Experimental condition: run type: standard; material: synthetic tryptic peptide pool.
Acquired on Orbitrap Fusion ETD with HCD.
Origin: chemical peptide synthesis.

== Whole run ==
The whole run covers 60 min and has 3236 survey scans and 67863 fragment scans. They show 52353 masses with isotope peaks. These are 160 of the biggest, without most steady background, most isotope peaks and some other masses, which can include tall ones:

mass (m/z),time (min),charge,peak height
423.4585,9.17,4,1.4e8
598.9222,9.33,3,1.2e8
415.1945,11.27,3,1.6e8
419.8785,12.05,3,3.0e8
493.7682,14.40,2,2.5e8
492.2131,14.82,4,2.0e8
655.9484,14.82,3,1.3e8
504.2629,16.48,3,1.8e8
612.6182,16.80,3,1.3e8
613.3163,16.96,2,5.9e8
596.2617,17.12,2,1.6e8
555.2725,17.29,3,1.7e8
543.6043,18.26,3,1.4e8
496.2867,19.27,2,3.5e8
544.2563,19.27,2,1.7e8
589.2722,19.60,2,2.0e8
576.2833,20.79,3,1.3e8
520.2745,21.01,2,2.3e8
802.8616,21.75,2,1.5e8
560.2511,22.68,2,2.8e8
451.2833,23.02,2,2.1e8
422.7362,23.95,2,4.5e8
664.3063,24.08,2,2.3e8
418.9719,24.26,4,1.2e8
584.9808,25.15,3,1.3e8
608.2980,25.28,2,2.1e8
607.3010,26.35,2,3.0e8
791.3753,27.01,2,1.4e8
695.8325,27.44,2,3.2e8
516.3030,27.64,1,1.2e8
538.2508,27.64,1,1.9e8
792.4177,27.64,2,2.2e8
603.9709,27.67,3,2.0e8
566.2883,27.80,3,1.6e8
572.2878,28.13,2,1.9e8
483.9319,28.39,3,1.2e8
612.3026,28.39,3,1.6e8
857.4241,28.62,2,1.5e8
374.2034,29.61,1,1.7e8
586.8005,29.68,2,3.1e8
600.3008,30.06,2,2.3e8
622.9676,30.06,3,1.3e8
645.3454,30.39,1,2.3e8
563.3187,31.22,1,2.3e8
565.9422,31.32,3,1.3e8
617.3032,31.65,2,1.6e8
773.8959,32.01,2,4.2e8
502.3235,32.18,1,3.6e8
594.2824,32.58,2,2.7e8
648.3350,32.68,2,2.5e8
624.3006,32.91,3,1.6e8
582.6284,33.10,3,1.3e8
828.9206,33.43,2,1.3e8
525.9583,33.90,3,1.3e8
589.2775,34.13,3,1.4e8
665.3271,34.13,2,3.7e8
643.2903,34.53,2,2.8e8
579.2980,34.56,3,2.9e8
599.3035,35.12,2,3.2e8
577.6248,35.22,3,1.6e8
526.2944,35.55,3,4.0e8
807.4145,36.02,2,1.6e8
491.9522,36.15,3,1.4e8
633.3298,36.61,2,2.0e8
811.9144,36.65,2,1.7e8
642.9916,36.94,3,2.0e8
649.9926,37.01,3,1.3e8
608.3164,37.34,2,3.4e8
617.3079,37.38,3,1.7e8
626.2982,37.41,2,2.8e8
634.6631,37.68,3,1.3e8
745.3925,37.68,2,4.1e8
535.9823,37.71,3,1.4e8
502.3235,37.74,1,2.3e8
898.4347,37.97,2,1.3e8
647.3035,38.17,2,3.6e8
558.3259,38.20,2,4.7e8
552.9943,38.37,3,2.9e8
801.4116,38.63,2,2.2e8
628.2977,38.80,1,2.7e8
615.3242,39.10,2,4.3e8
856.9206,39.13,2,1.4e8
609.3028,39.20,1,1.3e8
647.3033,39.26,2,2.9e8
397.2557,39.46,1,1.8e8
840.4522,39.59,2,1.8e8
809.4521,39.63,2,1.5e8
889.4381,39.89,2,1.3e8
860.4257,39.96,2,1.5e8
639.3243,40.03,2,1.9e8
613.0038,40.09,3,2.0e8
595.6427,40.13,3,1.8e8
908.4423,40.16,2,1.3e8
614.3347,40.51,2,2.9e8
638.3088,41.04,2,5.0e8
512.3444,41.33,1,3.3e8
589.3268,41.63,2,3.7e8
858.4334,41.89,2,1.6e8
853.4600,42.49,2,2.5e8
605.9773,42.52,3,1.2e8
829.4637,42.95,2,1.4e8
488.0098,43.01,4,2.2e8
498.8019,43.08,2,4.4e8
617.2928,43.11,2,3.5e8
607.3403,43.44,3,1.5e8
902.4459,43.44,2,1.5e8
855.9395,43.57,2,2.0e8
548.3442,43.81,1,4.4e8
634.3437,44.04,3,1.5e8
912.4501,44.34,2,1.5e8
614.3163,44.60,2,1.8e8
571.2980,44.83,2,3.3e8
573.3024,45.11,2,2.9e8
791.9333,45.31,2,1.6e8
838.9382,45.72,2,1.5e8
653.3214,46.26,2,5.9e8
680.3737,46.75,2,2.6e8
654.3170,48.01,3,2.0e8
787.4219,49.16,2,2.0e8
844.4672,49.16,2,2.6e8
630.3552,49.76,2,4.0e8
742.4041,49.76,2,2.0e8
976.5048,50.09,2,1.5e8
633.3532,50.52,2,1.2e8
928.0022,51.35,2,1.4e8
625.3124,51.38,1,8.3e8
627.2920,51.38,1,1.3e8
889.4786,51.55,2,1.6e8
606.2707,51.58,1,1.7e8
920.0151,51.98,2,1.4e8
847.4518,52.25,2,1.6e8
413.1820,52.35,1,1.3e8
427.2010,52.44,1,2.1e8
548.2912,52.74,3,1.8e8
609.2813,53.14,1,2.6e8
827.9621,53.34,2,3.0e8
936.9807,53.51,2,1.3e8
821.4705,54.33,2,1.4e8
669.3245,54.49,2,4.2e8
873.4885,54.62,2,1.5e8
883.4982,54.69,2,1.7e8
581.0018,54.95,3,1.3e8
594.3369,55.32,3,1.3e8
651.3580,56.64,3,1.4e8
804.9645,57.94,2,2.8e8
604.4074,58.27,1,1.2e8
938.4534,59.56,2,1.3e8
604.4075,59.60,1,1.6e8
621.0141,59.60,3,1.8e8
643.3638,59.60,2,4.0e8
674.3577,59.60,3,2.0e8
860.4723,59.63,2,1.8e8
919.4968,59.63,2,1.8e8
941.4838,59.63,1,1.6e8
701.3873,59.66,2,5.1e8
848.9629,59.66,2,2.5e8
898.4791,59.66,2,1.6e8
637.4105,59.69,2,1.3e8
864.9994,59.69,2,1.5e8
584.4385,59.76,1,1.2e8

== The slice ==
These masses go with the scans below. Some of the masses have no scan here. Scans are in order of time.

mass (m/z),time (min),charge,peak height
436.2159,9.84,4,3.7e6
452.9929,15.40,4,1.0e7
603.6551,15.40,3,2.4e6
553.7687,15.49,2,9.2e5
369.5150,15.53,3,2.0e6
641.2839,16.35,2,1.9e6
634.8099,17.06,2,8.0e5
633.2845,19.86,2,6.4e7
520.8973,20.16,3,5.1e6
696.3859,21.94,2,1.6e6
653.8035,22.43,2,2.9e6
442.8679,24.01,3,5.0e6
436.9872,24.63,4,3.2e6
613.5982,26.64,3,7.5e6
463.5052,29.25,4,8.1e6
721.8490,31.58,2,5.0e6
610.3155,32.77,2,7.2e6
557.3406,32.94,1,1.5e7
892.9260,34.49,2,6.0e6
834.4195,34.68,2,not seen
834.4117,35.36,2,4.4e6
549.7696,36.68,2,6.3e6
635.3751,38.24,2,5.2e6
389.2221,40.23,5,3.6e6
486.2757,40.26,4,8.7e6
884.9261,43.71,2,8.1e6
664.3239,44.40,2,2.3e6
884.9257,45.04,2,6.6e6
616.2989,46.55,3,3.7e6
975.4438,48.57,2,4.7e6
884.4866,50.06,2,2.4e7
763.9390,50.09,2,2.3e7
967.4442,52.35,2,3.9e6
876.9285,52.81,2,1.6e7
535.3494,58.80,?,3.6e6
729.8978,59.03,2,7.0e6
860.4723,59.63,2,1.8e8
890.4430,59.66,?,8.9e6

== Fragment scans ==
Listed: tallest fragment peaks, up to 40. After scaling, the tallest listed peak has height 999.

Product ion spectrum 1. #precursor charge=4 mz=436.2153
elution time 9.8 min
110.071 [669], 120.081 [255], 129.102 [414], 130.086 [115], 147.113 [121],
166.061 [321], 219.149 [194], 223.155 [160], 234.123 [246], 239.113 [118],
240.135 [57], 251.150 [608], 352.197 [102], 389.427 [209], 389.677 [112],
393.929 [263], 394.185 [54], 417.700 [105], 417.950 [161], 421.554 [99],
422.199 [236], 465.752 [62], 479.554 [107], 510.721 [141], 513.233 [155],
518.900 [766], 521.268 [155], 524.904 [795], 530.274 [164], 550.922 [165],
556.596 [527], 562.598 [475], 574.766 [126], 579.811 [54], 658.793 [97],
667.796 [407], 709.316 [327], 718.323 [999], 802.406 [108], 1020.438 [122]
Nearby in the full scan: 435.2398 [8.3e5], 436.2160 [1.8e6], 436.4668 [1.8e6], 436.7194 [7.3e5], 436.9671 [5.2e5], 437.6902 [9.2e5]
Suggested sequence: not identified

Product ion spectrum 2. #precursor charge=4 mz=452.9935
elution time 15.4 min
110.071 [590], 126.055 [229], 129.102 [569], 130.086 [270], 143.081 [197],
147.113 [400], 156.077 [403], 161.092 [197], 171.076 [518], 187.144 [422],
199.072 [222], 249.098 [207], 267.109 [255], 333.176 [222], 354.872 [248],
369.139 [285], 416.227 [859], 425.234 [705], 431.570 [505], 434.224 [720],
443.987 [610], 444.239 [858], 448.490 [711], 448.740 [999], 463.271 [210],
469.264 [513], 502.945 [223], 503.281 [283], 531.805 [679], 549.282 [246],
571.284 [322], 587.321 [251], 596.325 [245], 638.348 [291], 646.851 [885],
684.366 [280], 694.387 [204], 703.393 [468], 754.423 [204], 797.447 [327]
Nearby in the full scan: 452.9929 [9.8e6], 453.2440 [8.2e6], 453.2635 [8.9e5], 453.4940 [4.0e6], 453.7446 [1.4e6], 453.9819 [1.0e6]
Suggested sequence: QSSTLTEHKIIHTGEK
Match probability: 0.99
Labelled peaks:
110.07  H immonium
129.10  y1-H2O
130.09  y1-NH3
147.11  y1
199.07  b2-NH3
249.10  int EH-H2O
267.11  int EH
333.18  y3
354.87  y9(3+)
431.57  y11(3+)
434.22  y4
448.49  parent-H2O(4+)
448.74  parent-NH3(4+)
463.27  y8(2+)
469.26  y12(3+)
502.95  y13(3+)
503.28  y13(3+) iso1
531.81  y9(2+)
571.28  y5
587.32  y10-H2O(2+)
596.33  y10(2+)
646.85  y11(2+)
684.37  y6
694.39  y12-H2O(2+)
703.39  y12(2+)
797.45  y7

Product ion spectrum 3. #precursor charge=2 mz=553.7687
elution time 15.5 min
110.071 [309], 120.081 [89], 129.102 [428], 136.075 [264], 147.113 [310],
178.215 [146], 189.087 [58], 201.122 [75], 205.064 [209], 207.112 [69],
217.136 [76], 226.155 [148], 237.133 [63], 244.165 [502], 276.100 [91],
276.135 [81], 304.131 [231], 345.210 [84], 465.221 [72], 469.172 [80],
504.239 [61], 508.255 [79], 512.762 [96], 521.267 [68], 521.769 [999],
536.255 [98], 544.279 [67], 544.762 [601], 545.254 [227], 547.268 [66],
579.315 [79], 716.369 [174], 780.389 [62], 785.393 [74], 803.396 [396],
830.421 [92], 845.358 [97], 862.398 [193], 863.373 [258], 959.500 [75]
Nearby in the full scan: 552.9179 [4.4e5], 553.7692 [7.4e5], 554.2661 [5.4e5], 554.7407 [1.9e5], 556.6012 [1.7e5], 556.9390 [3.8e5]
Suggested sequence: M(ox)GVSHSFTPK
Match probability: 0.99
Labelled peaks:
110.07  H immonium
120.08  F immonium
129.10  y1-H2O
147.11  y1
205.06  b2
226.16  y2-H2O
244.17  y2
276.14  a3
304.13  b3
345.21  y3
521.77  parent-CH4SO(2+)
544.76  parent-H2O(2+)
545.25  parent-NH3(2+)
579.32  y5
716.37  y6
785.39  y7-H2O
803.40  y7
845.36  b8-H2O
863.37  b8
959.50  y9

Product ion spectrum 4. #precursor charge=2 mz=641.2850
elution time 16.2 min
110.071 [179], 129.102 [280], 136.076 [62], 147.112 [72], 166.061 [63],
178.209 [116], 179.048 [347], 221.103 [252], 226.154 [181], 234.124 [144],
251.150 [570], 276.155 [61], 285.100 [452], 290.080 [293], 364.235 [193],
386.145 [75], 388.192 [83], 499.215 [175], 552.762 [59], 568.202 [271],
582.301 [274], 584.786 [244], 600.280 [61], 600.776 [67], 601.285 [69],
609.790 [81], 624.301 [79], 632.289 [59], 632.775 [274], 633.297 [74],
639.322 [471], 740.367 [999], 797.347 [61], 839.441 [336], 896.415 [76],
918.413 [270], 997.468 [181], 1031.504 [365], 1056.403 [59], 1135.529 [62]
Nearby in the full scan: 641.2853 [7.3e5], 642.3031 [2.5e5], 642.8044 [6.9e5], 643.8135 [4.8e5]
Suggested sequence: M(ox)HTVKTPYEC(cam)
Match probability: 0.99
Labelled peaks:
110.07  H immonium
136.08  Y immonium
179.05  y1
221.10  b2-CH4SO
285.10  b2
290.08  y2-H2O
386.15  b3
568.20  y4
797.35  y6
896.42  y7
997.47  y8

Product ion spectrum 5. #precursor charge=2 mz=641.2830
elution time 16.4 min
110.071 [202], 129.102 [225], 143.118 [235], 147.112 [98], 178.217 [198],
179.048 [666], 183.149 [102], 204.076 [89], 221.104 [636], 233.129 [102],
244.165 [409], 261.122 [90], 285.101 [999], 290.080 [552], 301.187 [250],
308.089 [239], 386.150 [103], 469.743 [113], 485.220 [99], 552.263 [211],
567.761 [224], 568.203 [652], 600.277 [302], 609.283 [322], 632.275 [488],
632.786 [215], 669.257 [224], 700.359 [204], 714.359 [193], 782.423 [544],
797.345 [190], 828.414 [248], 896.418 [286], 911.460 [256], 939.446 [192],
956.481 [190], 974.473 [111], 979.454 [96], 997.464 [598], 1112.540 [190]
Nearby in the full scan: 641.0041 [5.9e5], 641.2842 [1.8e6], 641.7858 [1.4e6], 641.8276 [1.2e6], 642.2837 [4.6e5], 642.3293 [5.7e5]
The same precursor as scan 4 and at about the same time. Recurring here: scan 4's b2, b3, y1, y4, y6, y7 and y8.
Suggested sequence: M(ox)HTVKTPYEC(cam)
Match probability: 0.99
Labelled peaks:
110.07  H immonium
179.05  y1
221.10  b2-CH4SO
233.13  int PY-CO
261.12  int PY
285.10  b2
290.08  y2-H2O
308.09  y2
386.15  b3
485.22  b4
552.26  b9(2+)
567.76  y9(2+)
568.20  y4
609.28  parent-CH4SO(2+)
632.28  parent-H2O(2+)
632.79  parent-H2O(2+) iso1
669.26  y5
714.36  b6
797.35  y6
896.42  y7
956.48  b8-H2O
974.47  b8
979.45  y8-H2O
997.46  y8

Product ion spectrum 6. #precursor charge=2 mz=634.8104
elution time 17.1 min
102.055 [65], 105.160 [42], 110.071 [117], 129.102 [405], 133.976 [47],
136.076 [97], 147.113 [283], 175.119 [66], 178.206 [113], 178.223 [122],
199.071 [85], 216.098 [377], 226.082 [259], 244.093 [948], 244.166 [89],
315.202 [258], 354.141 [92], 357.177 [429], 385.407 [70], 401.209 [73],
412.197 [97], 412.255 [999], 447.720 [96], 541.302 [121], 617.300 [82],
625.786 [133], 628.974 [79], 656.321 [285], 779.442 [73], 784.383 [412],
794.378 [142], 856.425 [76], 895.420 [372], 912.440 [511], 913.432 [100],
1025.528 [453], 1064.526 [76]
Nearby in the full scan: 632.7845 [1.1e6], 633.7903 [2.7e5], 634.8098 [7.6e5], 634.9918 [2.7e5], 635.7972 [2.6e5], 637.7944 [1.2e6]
Suggested sequence: NELQQDEPPAK
Match probability: 0.99
Labelled peaks:
102.06  E immonium
129.10  y1-H2O
147.11  y1
216.10  a2
226.08  b2-H2O
244.09  b2
315.20  y3
357.18  b3
412.26  y4
447.72  y8-H2O(2+)
541.30  y5
656.32  y6
784.38  y7
895.42  y8-NH3
912.44  y8
913.43  y8 iso1
1025.53  y9

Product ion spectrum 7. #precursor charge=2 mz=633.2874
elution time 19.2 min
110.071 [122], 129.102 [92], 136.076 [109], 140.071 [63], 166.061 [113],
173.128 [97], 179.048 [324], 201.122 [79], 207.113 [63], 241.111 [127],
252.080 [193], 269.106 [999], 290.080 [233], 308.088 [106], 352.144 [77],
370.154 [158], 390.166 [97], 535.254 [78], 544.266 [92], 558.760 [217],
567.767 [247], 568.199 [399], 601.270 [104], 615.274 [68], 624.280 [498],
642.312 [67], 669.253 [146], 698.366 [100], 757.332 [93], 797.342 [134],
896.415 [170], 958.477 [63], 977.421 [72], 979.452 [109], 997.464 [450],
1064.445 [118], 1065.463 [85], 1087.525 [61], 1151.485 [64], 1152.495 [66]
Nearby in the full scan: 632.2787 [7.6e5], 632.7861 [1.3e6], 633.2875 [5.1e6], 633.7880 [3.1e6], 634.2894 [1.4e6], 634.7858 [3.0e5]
Against scan 5, this peptide measures about 15.99 Da lighter. Recurring here: scan 5's y1, y2, y4, y5, y6, y7, y8 and y9(2+). Moved by the same mass, divided by the ion's charge: that scan's b2 to 269.11, b3 to 370.15, b6 to 698.37, b8 to 958.48, b9(2+) to 544.27.
Suggested sequence: MHTVKTPYEC(cam)
Match probability: 0.99
Labelled peaks:
110.07  H immonium
136.08  Y immonium
173.13  int TV-CO
179.05  y1
201.12  int TV
241.11  a2
269.11  b2
290.08  y2-H2O
308.09  y2
352.14  b3-H2O
370.15  b3
390.17  y6-H2O(2+)
535.25  b9-H2O(2+)
544.27  b9(2+)
558.76  y9-H2O(2+)
567.77  y9(2+)
568.20  y4
624.28  parent-H2O(2+)
669.25  y5
698.37  b6
797.34  y6
896.42  y7
958.48  b8
979.45  y8-H2O
997.46  y8
1087.53  b9

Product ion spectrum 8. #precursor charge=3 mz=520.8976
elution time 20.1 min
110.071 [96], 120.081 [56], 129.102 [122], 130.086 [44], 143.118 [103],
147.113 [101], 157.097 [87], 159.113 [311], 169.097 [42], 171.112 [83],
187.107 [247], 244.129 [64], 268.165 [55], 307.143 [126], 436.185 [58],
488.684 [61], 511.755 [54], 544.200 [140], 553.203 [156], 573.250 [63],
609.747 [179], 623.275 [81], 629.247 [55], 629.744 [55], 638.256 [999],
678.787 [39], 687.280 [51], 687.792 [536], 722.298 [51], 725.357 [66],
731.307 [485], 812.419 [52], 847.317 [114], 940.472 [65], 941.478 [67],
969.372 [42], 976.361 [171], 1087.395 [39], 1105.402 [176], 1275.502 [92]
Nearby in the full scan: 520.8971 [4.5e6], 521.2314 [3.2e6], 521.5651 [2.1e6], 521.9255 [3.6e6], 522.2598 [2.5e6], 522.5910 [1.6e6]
Suggested sequence: VSVGLEEC(cam)NHEC(cam)K
Match probability: 0.99
Labelled peaks:
110.07  H immonium
129.10  y1-H2O
130.09  y1-NH3
143.12  int GL-CO
147.11  y1
157.10  int VG
159.11  a2
169.10  b2-H2O
171.11  int GL
187.11  b2
244.13  int SVG
268.17  b3-H2O
307.14  y2
436.19  y3
488.68  y7(2+)
544.20  y8-H2O(2+)
553.20  y8(2+)
573.25  y4
609.75  y9(2+)
629.25  y10-H2O(2+)
629.74  y10-NH3(2+)
638.26  y10(2+)
678.79  y11-H2O(2+)
687.28  y5
687.79  y11(2+)
722.30  y12-H2O(2+)
731.31  y12(2+)
847.32  y6
976.36  y7
1087.40  y8-H2O
1105.40  y8
1275.50  y10

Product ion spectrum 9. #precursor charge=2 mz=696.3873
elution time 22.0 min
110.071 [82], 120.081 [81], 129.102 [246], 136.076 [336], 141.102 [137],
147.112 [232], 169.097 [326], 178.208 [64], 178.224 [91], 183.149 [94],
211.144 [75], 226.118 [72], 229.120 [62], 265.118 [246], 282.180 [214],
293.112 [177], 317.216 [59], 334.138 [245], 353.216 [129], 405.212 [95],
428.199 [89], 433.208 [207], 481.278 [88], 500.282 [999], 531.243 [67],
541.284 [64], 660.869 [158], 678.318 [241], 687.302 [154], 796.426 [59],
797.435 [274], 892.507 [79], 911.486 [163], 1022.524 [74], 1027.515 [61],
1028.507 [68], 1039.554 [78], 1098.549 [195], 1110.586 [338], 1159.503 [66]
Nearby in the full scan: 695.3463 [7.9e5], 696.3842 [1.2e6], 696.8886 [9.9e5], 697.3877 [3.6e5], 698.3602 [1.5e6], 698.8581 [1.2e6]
Suggested sequence: APIAQNTPVPGQAK
Match probability: 0.99
Labelled peaks:
129.10  y1-H2O
141.10  a2
147.11  y1
169.10  b2
183.15  int PI-CO
211.14  int PI
282.18  b3
353.22  b4
481.28  b5
500.28  y5
660.87  y13(2+)
797.44  y8
892.51  b9
911.49  y9
1022.52  y10-NH3
1039.55  y10
1110.59  y11

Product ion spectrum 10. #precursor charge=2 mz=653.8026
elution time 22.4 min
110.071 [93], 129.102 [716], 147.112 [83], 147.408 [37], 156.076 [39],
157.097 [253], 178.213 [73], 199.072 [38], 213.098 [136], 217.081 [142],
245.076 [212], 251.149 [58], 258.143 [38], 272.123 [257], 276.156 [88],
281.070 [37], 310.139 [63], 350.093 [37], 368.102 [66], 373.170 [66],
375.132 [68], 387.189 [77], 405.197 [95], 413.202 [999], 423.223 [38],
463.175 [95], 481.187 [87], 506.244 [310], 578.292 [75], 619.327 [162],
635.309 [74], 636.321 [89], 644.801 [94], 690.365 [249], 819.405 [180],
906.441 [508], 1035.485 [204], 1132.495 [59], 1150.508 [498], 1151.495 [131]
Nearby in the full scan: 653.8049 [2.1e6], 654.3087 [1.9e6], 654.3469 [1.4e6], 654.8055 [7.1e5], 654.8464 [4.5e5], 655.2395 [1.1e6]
Suggested sequence: GVDESEALTEEK
Match probability: 0.99
Labelled peaks:
129.10  a2
147.11  y1
157.10  b2
199.07  int ES-H2O
217.08  int ES
245.08  int DE
258.14  y2-H2O
272.12  b3
276.16  y2
387.19  y3-H2O
405.20  y3
506.24  y4
619.33  y5
644.80  parent-H2O(2+)
690.37  y6
819.41  y7
906.44  y8
1035.49  y9
1132.50  y10-H2O
1150.51  y10
1151.50  y10 iso1

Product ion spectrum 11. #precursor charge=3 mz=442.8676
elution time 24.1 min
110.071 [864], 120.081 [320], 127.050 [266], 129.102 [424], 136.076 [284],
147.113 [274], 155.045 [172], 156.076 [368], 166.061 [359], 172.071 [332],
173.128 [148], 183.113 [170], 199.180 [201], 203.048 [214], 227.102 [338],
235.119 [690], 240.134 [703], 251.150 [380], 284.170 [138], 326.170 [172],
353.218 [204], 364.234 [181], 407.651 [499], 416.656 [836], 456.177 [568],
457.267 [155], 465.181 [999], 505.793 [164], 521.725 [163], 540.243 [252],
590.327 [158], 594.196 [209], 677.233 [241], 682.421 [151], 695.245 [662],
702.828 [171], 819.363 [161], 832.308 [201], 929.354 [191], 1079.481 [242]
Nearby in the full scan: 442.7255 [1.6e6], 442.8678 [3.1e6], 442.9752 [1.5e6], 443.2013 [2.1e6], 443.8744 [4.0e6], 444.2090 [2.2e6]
Suggested sequence: GNILPHTYC(cam)DH
Match probability: 0.99
Labelled peaks:
110.07  H immonium
127.05  y2-H2O(2+)
136.08  Y immonium
155.05  b2-NH3
156.08  y1
172.07  b2
235.12  int PH
407.65  y6-H2O(2+)
416.66  y6(2+)
456.18  y7-H2O(2+)
465.18  y7(2+)
521.73  y8(2+)
594.20  y4
677.23  y5-H2O
695.25  y5
832.31  y6
929.35  y7

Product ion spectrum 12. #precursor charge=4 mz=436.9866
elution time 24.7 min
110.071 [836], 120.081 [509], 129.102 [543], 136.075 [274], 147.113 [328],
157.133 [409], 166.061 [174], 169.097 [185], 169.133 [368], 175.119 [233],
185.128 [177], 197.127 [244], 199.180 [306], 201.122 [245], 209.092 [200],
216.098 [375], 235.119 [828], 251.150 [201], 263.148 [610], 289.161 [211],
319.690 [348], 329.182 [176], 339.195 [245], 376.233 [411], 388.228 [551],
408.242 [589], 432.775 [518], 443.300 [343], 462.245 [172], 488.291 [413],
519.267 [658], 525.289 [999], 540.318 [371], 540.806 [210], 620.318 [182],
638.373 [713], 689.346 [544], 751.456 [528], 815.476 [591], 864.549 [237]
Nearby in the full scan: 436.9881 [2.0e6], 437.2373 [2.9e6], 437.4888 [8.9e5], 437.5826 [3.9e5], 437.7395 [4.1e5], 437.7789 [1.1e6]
Suggested sequence: PHVQGM(ox)SQILIHVNR
Match probability: 0.99
Labelled peaks:
110.07  H immonium
175.12  y1
216.10  int SQ
235.12  b2
251.15  int IH
263.15  y4(2+)
289.16  y2
319.69  y5(2+)
329.18  int SQI
376.23  y6(2+)
388.23  y3
432.78  y7(2+)
462.25  b4
488.29  y8-NH3(2+)
519.27  b5
525.29  y4
540.32  y9(2+)
638.37  y5
689.35  b7-CH4SO
751.46  y6

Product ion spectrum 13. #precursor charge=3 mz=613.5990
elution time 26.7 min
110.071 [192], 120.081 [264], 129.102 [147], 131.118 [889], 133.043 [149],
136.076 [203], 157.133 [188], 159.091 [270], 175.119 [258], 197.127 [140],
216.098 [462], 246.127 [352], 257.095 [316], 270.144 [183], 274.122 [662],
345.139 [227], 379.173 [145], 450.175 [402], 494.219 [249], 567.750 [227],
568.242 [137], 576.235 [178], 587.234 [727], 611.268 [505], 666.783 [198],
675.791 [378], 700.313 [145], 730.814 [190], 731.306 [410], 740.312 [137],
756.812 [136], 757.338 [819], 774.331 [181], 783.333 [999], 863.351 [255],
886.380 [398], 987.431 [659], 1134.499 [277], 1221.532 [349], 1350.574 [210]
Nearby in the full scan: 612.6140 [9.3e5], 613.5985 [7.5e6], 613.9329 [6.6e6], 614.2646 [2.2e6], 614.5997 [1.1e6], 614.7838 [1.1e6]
Suggested sequence: LC(cam)SQESFTEGLHC(cam)DR
Match probability: 0.99
Labelled peaks:
110.07  H immonium
120.08  F immonium
133.04  C(cam) immonium
175.12  y1
216.10  int SQ
246.13  a2
274.12  b2
345.14  int SQE
379.17  y6(2+)
450.18  y3
494.22  y8(2+)
567.75  y9(2+)
568.24  y9(2+) iso1
587.23  y4
611.27  y10(2+)
666.78  y11-H2O(2+)
675.79  y11(2+)
700.31  y5
730.81  y12-H2O(2+)
731.31  y12-NH3(2+)
740.31  y6-NH3
757.34  y6
774.33  y13-H2O(2+)
783.33  y13(2+)
863.35  y14(2+)
886.38  y7
987.43  y8
1134.50  y9
1221.53  y10
1350.57  y11

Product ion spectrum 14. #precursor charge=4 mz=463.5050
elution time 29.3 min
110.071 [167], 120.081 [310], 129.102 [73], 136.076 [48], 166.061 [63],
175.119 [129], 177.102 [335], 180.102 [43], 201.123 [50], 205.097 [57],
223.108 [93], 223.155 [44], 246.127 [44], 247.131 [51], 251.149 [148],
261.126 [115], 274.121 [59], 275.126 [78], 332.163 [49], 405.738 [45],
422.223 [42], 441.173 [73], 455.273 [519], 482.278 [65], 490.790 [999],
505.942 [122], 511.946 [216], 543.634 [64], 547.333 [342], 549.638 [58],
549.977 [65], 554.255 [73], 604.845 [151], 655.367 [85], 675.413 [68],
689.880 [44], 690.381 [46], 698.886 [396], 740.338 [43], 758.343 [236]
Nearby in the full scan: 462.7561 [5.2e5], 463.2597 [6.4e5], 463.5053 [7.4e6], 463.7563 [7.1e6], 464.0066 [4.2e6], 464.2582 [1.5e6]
Suggested sequence: GFIHSTDLAVRIQTHR
Match probability: 0.99
Labelled peaks:
110.07  H immonium
120.08  F immonium
175.12  y1
177.10  a2
205.10  b2
223.16  int IH-CO
251.15  int IH
405.74  y6(2+)
441.17  int HSTD
455.27  y7(2+)
482.28  y8-NH3(2+)
490.79  y8(2+)
511.95  y13(3+)
547.33  y9(2+)
549.64  y14(3+)
549.98  y14(3+) iso1
604.85  y10(2+)
655.37  y11(2+)
689.88  y12-H2O(2+)
690.38  y12-H2O(2+) iso1
698.89  y12(2+)
740.34  b7-H2O
758.34  b7

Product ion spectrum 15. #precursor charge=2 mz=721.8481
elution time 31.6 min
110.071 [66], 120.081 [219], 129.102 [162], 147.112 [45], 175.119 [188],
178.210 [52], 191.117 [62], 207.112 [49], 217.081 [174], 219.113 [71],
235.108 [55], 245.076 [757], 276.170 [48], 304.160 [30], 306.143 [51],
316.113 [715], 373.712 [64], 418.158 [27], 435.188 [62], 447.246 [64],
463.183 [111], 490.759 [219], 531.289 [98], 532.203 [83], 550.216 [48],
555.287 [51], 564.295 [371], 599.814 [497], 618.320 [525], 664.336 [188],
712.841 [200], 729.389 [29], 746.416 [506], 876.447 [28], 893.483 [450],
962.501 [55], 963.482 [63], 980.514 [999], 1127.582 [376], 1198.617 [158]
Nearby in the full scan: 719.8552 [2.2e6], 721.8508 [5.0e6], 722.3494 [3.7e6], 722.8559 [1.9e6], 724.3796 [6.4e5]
Suggested sequence: DEAFSFKSNLER
Match probability: 0.99
Labelled peaks:
120.08  F immonium
175.12  y1
191.12  int AF-CO
207.11  int FS-CO
217.08  a2
219.11  int AF
235.11  int FS
245.08  b2
276.17  int FK
304.16  y2
306.14  int AFS
316.11  b3
373.71  y6(2+)
435.19  a4
447.25  y7(2+)
463.18  b4
490.76  y8(2+)
531.29  y4
532.20  b5-H2O
550.22  b5
555.29  y9-H2O(2+)
564.30  y9(2+)
599.81  y10(2+)
618.32  y5
664.34  y11(2+)
712.84  parent-H2O(2+)
729.39  y6-NH3
746.42  y6
893.48  y7
962.50  y8-H2O
963.48  y8-NH3
980.51  y8
1127.58  y9
1198.62  y10

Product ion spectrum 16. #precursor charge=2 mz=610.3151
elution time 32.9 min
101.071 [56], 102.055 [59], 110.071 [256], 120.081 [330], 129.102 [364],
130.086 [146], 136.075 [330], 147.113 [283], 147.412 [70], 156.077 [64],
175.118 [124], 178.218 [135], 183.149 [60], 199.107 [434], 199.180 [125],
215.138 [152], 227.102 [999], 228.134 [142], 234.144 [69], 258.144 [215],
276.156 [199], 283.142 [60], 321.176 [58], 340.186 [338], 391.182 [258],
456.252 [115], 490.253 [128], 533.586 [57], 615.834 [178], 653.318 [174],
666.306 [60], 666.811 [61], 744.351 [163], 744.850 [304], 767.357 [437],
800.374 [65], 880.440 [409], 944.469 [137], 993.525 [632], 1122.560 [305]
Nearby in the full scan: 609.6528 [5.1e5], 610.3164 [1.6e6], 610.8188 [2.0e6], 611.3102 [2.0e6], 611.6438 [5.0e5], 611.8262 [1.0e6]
Suggested sequence: PEIINYVDEK
Match probability: 0.99
Labelled peaks:
102.06  E immonium
129.10  y1-H2O
130.09  y1-NH3
136.08  Y immonium
147.11  y1
199.11  a2
227.10  b2
228.13  int IN
258.14  y2-H2O
276.16  y2
340.19  b3
391.18  y3
490.25  y4
653.32  y5
767.36  y6
880.44  y7
944.47  b8
993.53  y8
1122.56  y9

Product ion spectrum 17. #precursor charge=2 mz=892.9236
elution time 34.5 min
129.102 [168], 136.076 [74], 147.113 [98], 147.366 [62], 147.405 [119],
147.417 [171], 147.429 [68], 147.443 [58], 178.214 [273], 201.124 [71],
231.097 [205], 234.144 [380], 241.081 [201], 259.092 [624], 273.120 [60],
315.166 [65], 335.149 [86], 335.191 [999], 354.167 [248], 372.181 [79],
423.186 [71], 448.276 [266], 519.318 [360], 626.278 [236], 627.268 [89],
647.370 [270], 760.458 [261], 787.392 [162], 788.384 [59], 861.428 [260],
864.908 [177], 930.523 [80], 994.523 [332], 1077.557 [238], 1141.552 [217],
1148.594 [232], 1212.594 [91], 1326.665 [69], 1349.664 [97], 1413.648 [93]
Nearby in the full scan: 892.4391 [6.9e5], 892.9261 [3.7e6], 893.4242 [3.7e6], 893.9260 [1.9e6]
Suggested sequence: EELSNAM(ox)SM(ox)IQAITSK
Match probability: 0.99
Labelled peaks:
129.10  y1-H2O
147.11  y1
201.12  int LS
231.10  a2
234.14  y2
241.08  b2-H2O
259.09  b2
273.12  int SNA
315.17  int LSN
335.19  y3
354.17  b3-H2O
372.18  b3
448.28  y4
519.32  y5
626.28  b6-H2O
627.27  b6-NH3
647.37  y6
760.46  y7
930.52  y9-CH4SO
994.52  y9
1077.56  y10-CH4SO
1141.55  y10
1148.59  y11-CH4SO
1212.59  y11
1349.66  y13-CH4SO
1413.65  y13

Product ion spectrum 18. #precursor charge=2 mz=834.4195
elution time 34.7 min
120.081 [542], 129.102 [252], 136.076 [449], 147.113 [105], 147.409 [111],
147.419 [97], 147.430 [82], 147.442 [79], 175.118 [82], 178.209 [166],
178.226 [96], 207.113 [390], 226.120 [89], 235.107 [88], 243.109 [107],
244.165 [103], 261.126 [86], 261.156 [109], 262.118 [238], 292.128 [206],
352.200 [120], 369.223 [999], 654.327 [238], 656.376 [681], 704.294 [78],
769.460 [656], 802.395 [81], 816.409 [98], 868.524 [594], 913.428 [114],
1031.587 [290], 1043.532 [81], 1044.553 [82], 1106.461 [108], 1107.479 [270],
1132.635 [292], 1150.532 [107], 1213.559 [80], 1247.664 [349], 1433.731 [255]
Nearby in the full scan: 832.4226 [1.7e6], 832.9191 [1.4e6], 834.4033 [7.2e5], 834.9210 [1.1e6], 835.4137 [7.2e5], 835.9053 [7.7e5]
Suggested sequence: AYGEDTYVISTVPPR
Match probability: 0.99
Labelled peaks:
136.08  Y immonium
175.12  y1
207.11  a2
235.11  b2
292.13  b3
352.20  y3-NH3
369.22  y3
656.38  y6
769.46  y7
868.52  y8
1031.59  y9
1132.64  y10
1247.66  y11
1433.73  y13

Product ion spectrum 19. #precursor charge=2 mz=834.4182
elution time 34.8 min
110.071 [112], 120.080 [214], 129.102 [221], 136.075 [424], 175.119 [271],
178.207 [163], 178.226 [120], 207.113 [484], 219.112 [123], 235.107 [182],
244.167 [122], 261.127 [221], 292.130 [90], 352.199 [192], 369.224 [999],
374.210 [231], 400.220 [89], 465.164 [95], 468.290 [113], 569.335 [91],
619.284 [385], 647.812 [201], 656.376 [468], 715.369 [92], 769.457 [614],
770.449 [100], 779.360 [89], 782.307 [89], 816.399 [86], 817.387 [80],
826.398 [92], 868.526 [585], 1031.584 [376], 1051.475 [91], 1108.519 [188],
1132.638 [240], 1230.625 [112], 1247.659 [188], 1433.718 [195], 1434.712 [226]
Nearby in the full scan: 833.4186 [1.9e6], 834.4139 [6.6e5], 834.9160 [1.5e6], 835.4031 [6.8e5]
The same precursor as scan 18 and at about the same time. Shared peaks include that scan's y3, y6, y7, y8, y9, y10, y11 and y13.
Suggested sequence: AYGEDTYVISTVPPR
Match probability: 0.99
Labelled peaks:
136.08  Y immonium
175.12  y1
207.11  a2
235.11  b2
292.13  b3
352.20  y3-NH3
369.22  y3
465.16  int YGED
468.29  y4
569.34  y5
656.38  y6
769.46  y7
770.45  y7 iso1
782.31  b7-H2O
868.53  y8
1031.58  y9
1132.64  y10
1230.63  y11-NH3
1247.66  y11
1433.72  y13
1434.71  y13 iso1

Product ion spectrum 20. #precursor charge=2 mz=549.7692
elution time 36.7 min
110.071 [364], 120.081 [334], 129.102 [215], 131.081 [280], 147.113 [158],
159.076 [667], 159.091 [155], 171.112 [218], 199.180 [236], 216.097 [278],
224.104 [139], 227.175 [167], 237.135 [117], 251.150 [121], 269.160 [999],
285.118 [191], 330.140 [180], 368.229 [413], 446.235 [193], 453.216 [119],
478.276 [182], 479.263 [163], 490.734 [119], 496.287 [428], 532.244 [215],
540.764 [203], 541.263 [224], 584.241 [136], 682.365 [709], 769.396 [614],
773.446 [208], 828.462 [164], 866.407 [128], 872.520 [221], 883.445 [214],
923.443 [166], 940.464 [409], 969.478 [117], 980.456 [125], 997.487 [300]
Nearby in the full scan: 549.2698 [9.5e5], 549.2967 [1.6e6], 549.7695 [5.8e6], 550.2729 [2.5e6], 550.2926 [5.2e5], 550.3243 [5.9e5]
Suggested sequence: TGGNSWQVHL
Match probability: 0.99
Labelled peaks:
110.07  H immonium
131.08  a2
159.08  b2
159.09  W immonium
216.10  b3
237.14  int VH
251.15  y2-H2O
269.16  y2
330.14  b4
368.23  y3
478.28  y4-H2O
479.26  y4-NH3
490.73  y9-NH3(2+)
496.29  y4
540.76  parent-H2O(2+)
541.26  parent-H2O(2+) iso1
682.37  y5
769.40  y6
866.41  y7-NH3
883.45  y7
923.44  y8-NH3
940.46  y8
980.46  y9-NH3
997.49  y9

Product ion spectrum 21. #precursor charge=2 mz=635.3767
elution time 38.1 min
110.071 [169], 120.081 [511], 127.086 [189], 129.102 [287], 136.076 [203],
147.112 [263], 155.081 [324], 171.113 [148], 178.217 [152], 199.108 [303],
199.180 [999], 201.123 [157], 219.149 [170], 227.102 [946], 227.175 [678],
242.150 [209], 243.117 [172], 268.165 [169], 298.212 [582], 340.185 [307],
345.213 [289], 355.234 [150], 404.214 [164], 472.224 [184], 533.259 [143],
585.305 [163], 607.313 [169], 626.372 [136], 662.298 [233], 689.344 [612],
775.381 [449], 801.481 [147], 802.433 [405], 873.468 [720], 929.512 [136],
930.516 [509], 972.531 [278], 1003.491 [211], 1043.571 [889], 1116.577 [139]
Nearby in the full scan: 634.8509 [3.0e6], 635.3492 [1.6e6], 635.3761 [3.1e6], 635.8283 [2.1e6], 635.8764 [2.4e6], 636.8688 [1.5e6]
Suggested sequence: IIAVALGVEGEAK
Match probability: 0.99
Labelled peaks:
129.10  y1-H2O
147.11  y1
171.11  int AV
199.18  a2
201.12  y2-NH3
227.18  b2
242.15  int AVA
298.21  b3
355.23  int IAVA
404.21  y4
533.26  y5
626.37  parent-H2O(2+)
689.34  y7
802.43  y8
873.47  y9
972.53  y10
1043.57  y11

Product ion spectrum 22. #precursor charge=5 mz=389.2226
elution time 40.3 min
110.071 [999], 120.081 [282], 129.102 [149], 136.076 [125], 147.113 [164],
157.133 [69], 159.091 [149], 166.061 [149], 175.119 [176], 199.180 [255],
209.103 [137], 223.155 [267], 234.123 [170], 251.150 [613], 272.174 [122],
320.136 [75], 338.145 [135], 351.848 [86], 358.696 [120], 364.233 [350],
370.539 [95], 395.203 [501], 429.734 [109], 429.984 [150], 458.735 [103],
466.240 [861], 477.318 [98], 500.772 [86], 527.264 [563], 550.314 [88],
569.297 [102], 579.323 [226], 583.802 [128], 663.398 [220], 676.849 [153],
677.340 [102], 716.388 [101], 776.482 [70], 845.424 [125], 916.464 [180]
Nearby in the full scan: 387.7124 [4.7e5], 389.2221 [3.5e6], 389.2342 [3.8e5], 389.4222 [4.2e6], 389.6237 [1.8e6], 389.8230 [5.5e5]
Suggested sequence: LLHLIWIHAEHLAGYR
Match probability: 0.98
Labelled peaks:
110.07  H immonium
136.08  Y immonium
159.09  W immonium
175.12  y1
199.18  a2
209.10  int HA
223.16  int LH-CO
251.15  int LH
320.14  int HAE-H2O
338.15  int HAE
351.85  y9(3+)
358.70  y6(2+)
364.23  b3
395.20  y3
458.74  y8(2+)
466.24  y4
477.32  b4
527.26  y9(2+)
550.31  int HLIW
579.32  y5
583.80  y10(2+)
676.85  y11(2+)
677.34  y11(2+) iso1
716.39  y6
776.48  b6
845.42  y7
916.46  y8

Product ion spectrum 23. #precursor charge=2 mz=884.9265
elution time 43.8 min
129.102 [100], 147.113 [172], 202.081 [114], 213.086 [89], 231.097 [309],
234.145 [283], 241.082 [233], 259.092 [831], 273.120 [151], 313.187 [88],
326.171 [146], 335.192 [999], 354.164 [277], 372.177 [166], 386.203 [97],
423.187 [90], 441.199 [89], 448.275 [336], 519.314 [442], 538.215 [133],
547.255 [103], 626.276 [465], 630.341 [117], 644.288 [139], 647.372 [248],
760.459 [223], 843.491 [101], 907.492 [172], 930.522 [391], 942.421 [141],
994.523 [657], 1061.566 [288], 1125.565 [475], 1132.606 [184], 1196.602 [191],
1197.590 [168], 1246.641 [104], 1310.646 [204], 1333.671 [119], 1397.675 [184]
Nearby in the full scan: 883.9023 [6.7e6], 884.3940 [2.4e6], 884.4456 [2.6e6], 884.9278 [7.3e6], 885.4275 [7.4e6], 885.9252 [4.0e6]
Against scan 17, this peptide measures about 15.99 Da lighter. Recurring here: scan 17's y1, y2, y3, y4, y5, y6, y7 and y9. Shifted by that mass: scan 17's y10 to 1125.57, y11 to 1196.60, y13 to 1397.68.
Suggested sequence: EELSNAMSM(ox)IQAITSK
Match probability: 0.99
Labelled peaks:
129.10  y1-H2O
147.11  y1
202.08  int SN
231.10  a2
234.15  y2
241.08  b2-H2O
259.09  b2
273.12  int SNA
313.19  int IQA
335.19  y3
354.16  b3-H2O
372.18  b3
386.20  int LSNA
441.20  b4-H2O
448.28  y4
519.31  y5
626.28  b6-H2O
630.34  y6-NH3
644.29  b6
647.37  y6
760.46  y7
843.49  y8-CH4SO
907.49  y8
930.52  y9-CH4SO
994.52  y9
1061.57  y10-CH4SO
1125.57  y10
1132.61  y11-CH4SO
1196.60  y11
1197.59  y11 iso1
1246.64  y12-CH4SO
1310.65  y12
1333.67  y13-CH4SO
1397.68  y13

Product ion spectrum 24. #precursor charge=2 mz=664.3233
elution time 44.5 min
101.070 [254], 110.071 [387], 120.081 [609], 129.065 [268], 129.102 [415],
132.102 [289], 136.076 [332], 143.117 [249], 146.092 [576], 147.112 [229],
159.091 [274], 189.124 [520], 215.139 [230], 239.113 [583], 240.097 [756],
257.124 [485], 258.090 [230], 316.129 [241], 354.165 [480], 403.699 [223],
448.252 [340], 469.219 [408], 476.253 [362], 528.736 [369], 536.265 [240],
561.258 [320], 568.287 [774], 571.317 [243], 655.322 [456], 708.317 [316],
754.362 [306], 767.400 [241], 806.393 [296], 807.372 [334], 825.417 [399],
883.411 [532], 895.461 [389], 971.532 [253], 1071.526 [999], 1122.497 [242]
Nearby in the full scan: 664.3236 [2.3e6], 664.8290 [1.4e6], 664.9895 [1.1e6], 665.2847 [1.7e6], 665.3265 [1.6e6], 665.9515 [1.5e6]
Suggested sequence: QQPSFHVWEGL
Match probability: 0.90
Labelled peaks:
101.07  a1
110.07  H immonium
120.08  F immonium
132.10  y1
159.09  W immonium
189.12  y2
239.11  b2-H2O
240.10  b2-NH3
257.12  b2
316.13  int WE
403.70  b7-H2O(2+)
469.22  int PSFH
536.27  y9(2+)
561.26  b9-H2O(2+)
568.29  int PSFHV
655.32  parent-H2O(2+)
708.32  b6-NH3
754.36  int PSFHVW
806.39  b7-H2O
807.37  b7-NH3
1071.53  y9
1122.50  b9-NH3

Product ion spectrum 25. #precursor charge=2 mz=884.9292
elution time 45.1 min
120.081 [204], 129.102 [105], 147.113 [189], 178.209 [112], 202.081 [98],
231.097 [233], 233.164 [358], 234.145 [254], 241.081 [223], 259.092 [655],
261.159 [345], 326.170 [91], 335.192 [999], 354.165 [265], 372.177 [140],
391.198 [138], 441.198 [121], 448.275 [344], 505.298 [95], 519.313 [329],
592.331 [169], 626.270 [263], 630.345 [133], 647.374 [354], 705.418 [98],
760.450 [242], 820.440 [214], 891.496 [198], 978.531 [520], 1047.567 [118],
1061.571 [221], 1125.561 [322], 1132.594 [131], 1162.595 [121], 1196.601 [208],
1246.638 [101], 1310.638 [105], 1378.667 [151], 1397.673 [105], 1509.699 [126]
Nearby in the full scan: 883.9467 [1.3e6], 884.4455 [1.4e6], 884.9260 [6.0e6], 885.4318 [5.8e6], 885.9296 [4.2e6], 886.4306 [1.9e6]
Same precursor as scan 23. A modification may sit on another residue here, which would move the fragments between the two sites. The peaks in common include scan 23's y4, y5, y6, y7, y10, y11, y12 and y13.
Suggested sequence: EELSNAM(ox)SMIQAITSK
Match probability: 0.99
Labelled peaks:
129.10  y1-H2O
147.11  y1
202.08  int SN
231.10  a2
234.15  y2
241.08  b2-H2O
259.09  b2
335.19  y3
354.17  b3-H2O
372.18  b3
441.20  b4-H2O
448.28  y4
519.31  y5
630.35  y6-NH3
647.37  y6
760.45  y7
891.50  y8
978.53  y9
1061.57  y10-CH4SO
1125.56  y10
1132.59  y11-CH4SO
1196.60  y11
1246.64  y12-CH4SO
1310.64  y12
1397.67  y13
Probably mixed in: FLMSEDNIDLSGLSTK, 2+, precursor 885.43. Ions: b2 261.16, y5 505.30, y6 592.33, y7 705.42, y8 820.44, y10 1047.57, y11 1162.60, y13 1378.67, y14 1509.70

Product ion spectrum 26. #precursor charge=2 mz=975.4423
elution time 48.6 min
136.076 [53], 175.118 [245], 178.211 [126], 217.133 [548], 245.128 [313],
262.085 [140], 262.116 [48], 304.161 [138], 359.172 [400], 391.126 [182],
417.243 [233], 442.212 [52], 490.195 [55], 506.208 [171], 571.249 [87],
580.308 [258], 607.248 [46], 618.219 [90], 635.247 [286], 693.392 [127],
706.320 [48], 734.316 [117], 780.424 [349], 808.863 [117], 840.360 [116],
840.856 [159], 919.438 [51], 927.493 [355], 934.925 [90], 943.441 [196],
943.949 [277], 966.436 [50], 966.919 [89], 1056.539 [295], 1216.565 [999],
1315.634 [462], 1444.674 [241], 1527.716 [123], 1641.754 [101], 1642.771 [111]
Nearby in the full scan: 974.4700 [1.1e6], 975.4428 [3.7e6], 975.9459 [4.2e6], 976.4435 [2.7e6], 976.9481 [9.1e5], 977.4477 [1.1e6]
Suggested sequence: PFNM(ox)EVC(cam)EFSLYLER
Match probability: 0.99
Labelled peaks:
136.08  Y immonium
175.12  y1
217.13  a2
245.13  b2
262.09  int NM(ox)
262.12  int FN
304.16  y2
359.17  b3
391.13  int NM(ox)E
417.24  y3
442.21  b4-CH4SO
490.20  int NM(ox)EV
506.21  b4
571.25  b5-CH4SO
580.31  y4
607.25  a5
618.22  b5-NH3
635.25  b5
693.39  y5
706.32  a6
734.32  b6
780.42  y6
927.49  y7
943.44  parent-CH4SO(2+)
943.95  parent-CH4SO(2+) iso1
966.44  parent-H2O(2+)
966.92  parent-NH3(2+)
1056.54  y8
1216.57  y9
1315.63  y10
1444.67  y11
1527.72  y12-CH4SO
1641.75  y13-CH4SO
1642.77  y13-CH4SO iso1

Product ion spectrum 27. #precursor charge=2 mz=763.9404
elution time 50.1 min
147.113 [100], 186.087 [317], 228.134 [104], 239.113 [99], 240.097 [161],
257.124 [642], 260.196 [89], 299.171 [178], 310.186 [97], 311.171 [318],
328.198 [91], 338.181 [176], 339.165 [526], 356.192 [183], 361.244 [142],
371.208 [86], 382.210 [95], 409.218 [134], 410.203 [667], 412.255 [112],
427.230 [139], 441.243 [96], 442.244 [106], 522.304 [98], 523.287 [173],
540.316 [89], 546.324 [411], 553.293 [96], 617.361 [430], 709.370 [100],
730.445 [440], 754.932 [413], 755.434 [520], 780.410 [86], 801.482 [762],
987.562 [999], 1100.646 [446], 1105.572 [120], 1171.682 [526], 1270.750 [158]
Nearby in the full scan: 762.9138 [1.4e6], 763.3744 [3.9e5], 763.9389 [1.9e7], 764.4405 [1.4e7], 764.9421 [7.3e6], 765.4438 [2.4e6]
Suggested sequence: QGAVALWALAGQTLK
Match probability: 0.99
Labelled peaks:
147.11  y1
186.09  b2
228.13  int GAV
239.11  b3-H2O
240.10  b3-NH3
257.12  b3
260.20  y2
299.17  int GAVA
328.20  a4
338.18  b4-H2O
339.17  b4-NH3
356.19  b4
361.24  y3
371.21  int ALW
409.22  b5-H2O
410.20  b5-NH3
427.23  b5
442.24  int ALWA
522.30  b6-H2O
523.29  b6-NH3
540.32  b6
546.32  y5
617.36  y6
709.37  b7-NH3
730.45  y7
754.93  parent-H2O(2+)
755.43  parent-H2O(2+) iso1
780.41  b8-NH3
801.48  y8
987.56  y9
1100.65  y10
1171.68  y11
1270.75  y12

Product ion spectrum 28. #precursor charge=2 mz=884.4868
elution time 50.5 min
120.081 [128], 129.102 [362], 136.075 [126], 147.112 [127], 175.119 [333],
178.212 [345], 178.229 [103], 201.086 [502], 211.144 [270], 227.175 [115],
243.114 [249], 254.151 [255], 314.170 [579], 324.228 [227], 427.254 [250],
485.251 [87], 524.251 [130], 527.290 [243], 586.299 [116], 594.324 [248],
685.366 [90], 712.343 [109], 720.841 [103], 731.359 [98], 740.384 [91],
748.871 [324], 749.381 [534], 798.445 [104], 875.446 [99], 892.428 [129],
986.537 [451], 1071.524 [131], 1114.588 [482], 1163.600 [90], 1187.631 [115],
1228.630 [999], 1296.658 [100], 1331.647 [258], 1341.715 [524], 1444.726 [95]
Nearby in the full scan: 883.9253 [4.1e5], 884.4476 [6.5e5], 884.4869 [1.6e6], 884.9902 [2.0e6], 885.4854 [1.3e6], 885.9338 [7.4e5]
Suggested sequence: EAILLNQTSLVTYFR
Match probability: 0.99
Labelled peaks:
120.08  F immonium
136.08  Y immonium
175.12  y1
201.09  b2
227.18  int IL
314.17  b3
427.25  b4
485.25  y3
586.30  y4
685.37  y5
798.45  y6
986.54  y8
1114.59  y9
1228.63  y10
1341.72  y11

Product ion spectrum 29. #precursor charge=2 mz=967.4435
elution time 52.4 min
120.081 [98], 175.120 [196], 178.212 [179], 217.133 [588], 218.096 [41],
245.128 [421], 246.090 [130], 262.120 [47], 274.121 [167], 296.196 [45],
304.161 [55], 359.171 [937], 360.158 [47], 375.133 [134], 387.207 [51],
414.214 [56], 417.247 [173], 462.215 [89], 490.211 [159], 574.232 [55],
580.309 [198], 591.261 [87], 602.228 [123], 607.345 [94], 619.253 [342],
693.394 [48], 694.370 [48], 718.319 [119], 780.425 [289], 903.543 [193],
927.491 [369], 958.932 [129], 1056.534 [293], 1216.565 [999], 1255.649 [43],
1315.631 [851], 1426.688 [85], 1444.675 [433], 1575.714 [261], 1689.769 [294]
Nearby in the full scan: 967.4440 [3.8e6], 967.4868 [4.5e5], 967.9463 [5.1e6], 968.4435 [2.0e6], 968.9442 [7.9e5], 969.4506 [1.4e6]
Compared with scan 26, this peptide measures about 16.00 Da lighter. Shared peaks include that scan's y4, y5, y6, y7, y8, y9, y10 and y11. Shifted by that mass: that scan's b4 to 490.21, b5 to 619.25, b6 to 718.32.
Suggested sequence: PFNMEVC(cam)EFSLYLER
Match probability: 0.99
Labelled peaks:
120.08  F immonium
175.12  y1
217.13  a2
218.10  int NM-CO
245.13  b2
246.09  int NM
262.12  int FN
304.16  y2
359.17  b3
360.16  int MEV
375.13  int NME
417.25  y3
462.22  a4
490.21  b4
580.31  y4
591.26  a5
602.23  b5-NH3
619.25  b5
693.39  y5
718.32  b6
780.43  y6
927.49  y7
958.93  parent-NH3(2+)
1056.53  y8
1216.57  y9
1315.63  y10
1444.68  y11
1575.71  y12
1689.77  y13

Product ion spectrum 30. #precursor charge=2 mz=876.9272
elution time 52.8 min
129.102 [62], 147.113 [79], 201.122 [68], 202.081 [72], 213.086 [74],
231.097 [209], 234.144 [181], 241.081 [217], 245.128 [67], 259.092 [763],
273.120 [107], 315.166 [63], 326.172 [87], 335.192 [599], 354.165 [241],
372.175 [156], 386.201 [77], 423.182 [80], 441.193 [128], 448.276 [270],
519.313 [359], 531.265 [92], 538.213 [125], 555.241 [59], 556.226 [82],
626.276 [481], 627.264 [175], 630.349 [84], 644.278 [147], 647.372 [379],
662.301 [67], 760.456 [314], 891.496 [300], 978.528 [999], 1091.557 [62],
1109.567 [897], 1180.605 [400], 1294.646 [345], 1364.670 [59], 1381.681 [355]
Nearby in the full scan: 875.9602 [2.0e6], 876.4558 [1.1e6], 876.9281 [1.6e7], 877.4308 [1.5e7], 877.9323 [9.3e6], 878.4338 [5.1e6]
Compared with scan 23, the neutral mass is about 16.00 Da lighter. The peaks in common include scan 23's b3, y1, y2, y3, y4, y5, y6 and y7. Moved by the same mass: scan 23's y8 to 891.50, y9 to 978.53, y10 to 1109.57, y11 to 1180.61, y12 to 1294.65.
Suggested sequence: EELSNAMSMIQAITSK
Match probability: 0.99
Labelled peaks:
129.10  y1-H2O
147.11  y1
201.12  int LS
202.08  int SN
231.10  a2
234.14  y2
241.08  b2-H2O
245.13  int MI
259.09  b2
273.12  int SNA
315.17  int LSN
335.19  y3
354.17  b3-H2O
372.18  b3
386.20  int LSNA
441.19  b4-H2O
448.28  y4
519.31  y5
555.24  b5-H2O
556.23  b5-NH3
626.28  b6-H2O
627.26  b6-NH3
630.35  y6-NH3
647.37  y6
760.46  y7
891.50  y8
978.53  y9
1091.56  y10-H2O
1109.57  y10
1180.61  y11
1294.65  y12
1381.68  y13

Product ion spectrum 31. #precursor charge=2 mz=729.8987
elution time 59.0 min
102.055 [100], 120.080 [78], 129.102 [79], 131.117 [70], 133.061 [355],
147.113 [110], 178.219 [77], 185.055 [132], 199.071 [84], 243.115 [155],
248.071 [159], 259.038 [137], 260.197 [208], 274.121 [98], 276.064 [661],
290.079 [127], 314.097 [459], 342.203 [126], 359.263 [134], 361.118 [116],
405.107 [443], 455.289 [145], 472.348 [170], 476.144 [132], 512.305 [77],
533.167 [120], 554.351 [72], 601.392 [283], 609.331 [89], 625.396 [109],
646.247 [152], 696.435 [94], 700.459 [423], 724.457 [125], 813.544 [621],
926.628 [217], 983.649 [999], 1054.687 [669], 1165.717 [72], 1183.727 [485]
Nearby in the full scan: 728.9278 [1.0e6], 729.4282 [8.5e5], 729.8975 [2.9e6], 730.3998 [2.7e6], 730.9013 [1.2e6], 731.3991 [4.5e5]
Suggested sequence: DC(cam)EAGLLVELVLK
Match probability: 0.99
Labelled peaks:
102.06  E immonium
129.10  y1-H2O
147.11  y1
248.07  a2
260.20  y2
276.06  b2
290.08  int C(cam)E
342.20  int LVE
359.26  y3
361.12  int C(cam)EA
405.11  b3
455.29  int LLVE
472.35  y4
476.14  b4
533.17  b5
601.39  y5
646.25  b6
700.46  y6
813.54  y7
926.63  y8
983.65  y9
1054.69  y10
1165.72  y11-H2O
1183.73  y11

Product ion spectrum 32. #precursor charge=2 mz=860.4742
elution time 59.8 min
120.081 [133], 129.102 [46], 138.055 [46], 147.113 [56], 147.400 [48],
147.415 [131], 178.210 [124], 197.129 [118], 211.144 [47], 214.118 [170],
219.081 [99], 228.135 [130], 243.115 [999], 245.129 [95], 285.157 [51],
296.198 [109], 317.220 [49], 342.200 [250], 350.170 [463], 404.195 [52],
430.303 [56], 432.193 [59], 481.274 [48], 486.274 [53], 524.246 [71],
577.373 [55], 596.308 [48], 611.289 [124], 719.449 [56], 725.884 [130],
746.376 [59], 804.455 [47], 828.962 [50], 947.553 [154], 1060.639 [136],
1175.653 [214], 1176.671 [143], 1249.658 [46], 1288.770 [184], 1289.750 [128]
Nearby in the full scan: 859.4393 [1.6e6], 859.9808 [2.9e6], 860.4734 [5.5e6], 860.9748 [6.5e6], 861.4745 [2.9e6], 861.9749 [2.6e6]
Suggested sequence: GGVAM(ox)LDLDLAAFLAVK
Match probability: 0.99
Labelled peaks:
120.08  F immonium
129.10  y1-H2O
147.11  y1
214.12  b3
228.14  int GVA
285.16  b4
317.22  y3
342.20  int LDL
404.20  a5
430.30  y4
432.19  b5
481.27  b6-CH4SO
577.37  y5
596.31  b7-CH4SO
719.45  y7
947.55  y9
1060.64  y10
1288.77  y12

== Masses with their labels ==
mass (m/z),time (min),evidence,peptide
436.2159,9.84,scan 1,unassigned
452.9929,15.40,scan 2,QSSTLTEHKIIHTGEK
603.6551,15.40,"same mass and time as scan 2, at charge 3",QSSTLTEHKIIHTGEK
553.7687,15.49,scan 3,M(ox)GVSHSFTPK
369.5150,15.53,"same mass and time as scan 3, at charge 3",M(ox)GVSHSFTPK
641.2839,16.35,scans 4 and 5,M(ox)HTVKTPYEC(cam)
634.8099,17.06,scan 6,NELQQDEPPAK
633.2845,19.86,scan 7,MHTVKTPYEC(cam)
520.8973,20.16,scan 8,VSVGLEEC(cam)NHEC(cam)K
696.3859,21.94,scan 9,APIAQNTPVPGQAK
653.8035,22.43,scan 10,GVDESEALTEEK
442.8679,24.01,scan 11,GNILPHTYC(cam)DH
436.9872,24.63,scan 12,PHVQGM(ox)SQILIHVNR
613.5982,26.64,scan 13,LC(cam)SQESFTEGLHC(cam)DR
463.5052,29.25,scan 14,GFIHSTDLAVRIQTHR
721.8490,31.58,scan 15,DEAFSFKSNLER
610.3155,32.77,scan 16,PEIINYVDEK
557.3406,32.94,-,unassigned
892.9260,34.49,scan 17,EELSNAM(ox)SM(ox)IQAITSK
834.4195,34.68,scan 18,AYGEDTYVISTVPPR
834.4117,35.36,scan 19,AYGEDTYVISTVPPR
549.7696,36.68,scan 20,TGGNSWQVHL
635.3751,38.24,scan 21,IIAVALGVEGEAK
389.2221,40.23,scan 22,LLHLIWIHAEHLAGYR
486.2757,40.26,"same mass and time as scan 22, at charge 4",LLHLIWIHAEHLAGYR
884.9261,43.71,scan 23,EELSNAMSM(ox)IQAITSK
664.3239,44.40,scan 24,QQPSFHVWEGL
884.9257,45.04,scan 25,EELSNAM(ox)SMIQAITSK
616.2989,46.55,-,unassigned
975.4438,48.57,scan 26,PFNM(ox)EVC(cam)EFSLYLER
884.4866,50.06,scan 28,EAILLNQTSLVTYFR
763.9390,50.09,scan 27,QGAVALWALAGQTLK
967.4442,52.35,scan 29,PFNMEVC(cam)EFSLYLER
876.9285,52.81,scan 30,EELSNAMSMIQAITSK
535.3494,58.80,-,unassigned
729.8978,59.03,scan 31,DC(cam)EAGLLVELVLK
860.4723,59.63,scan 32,GGVAM(ox)LDLDLAAFLAVK
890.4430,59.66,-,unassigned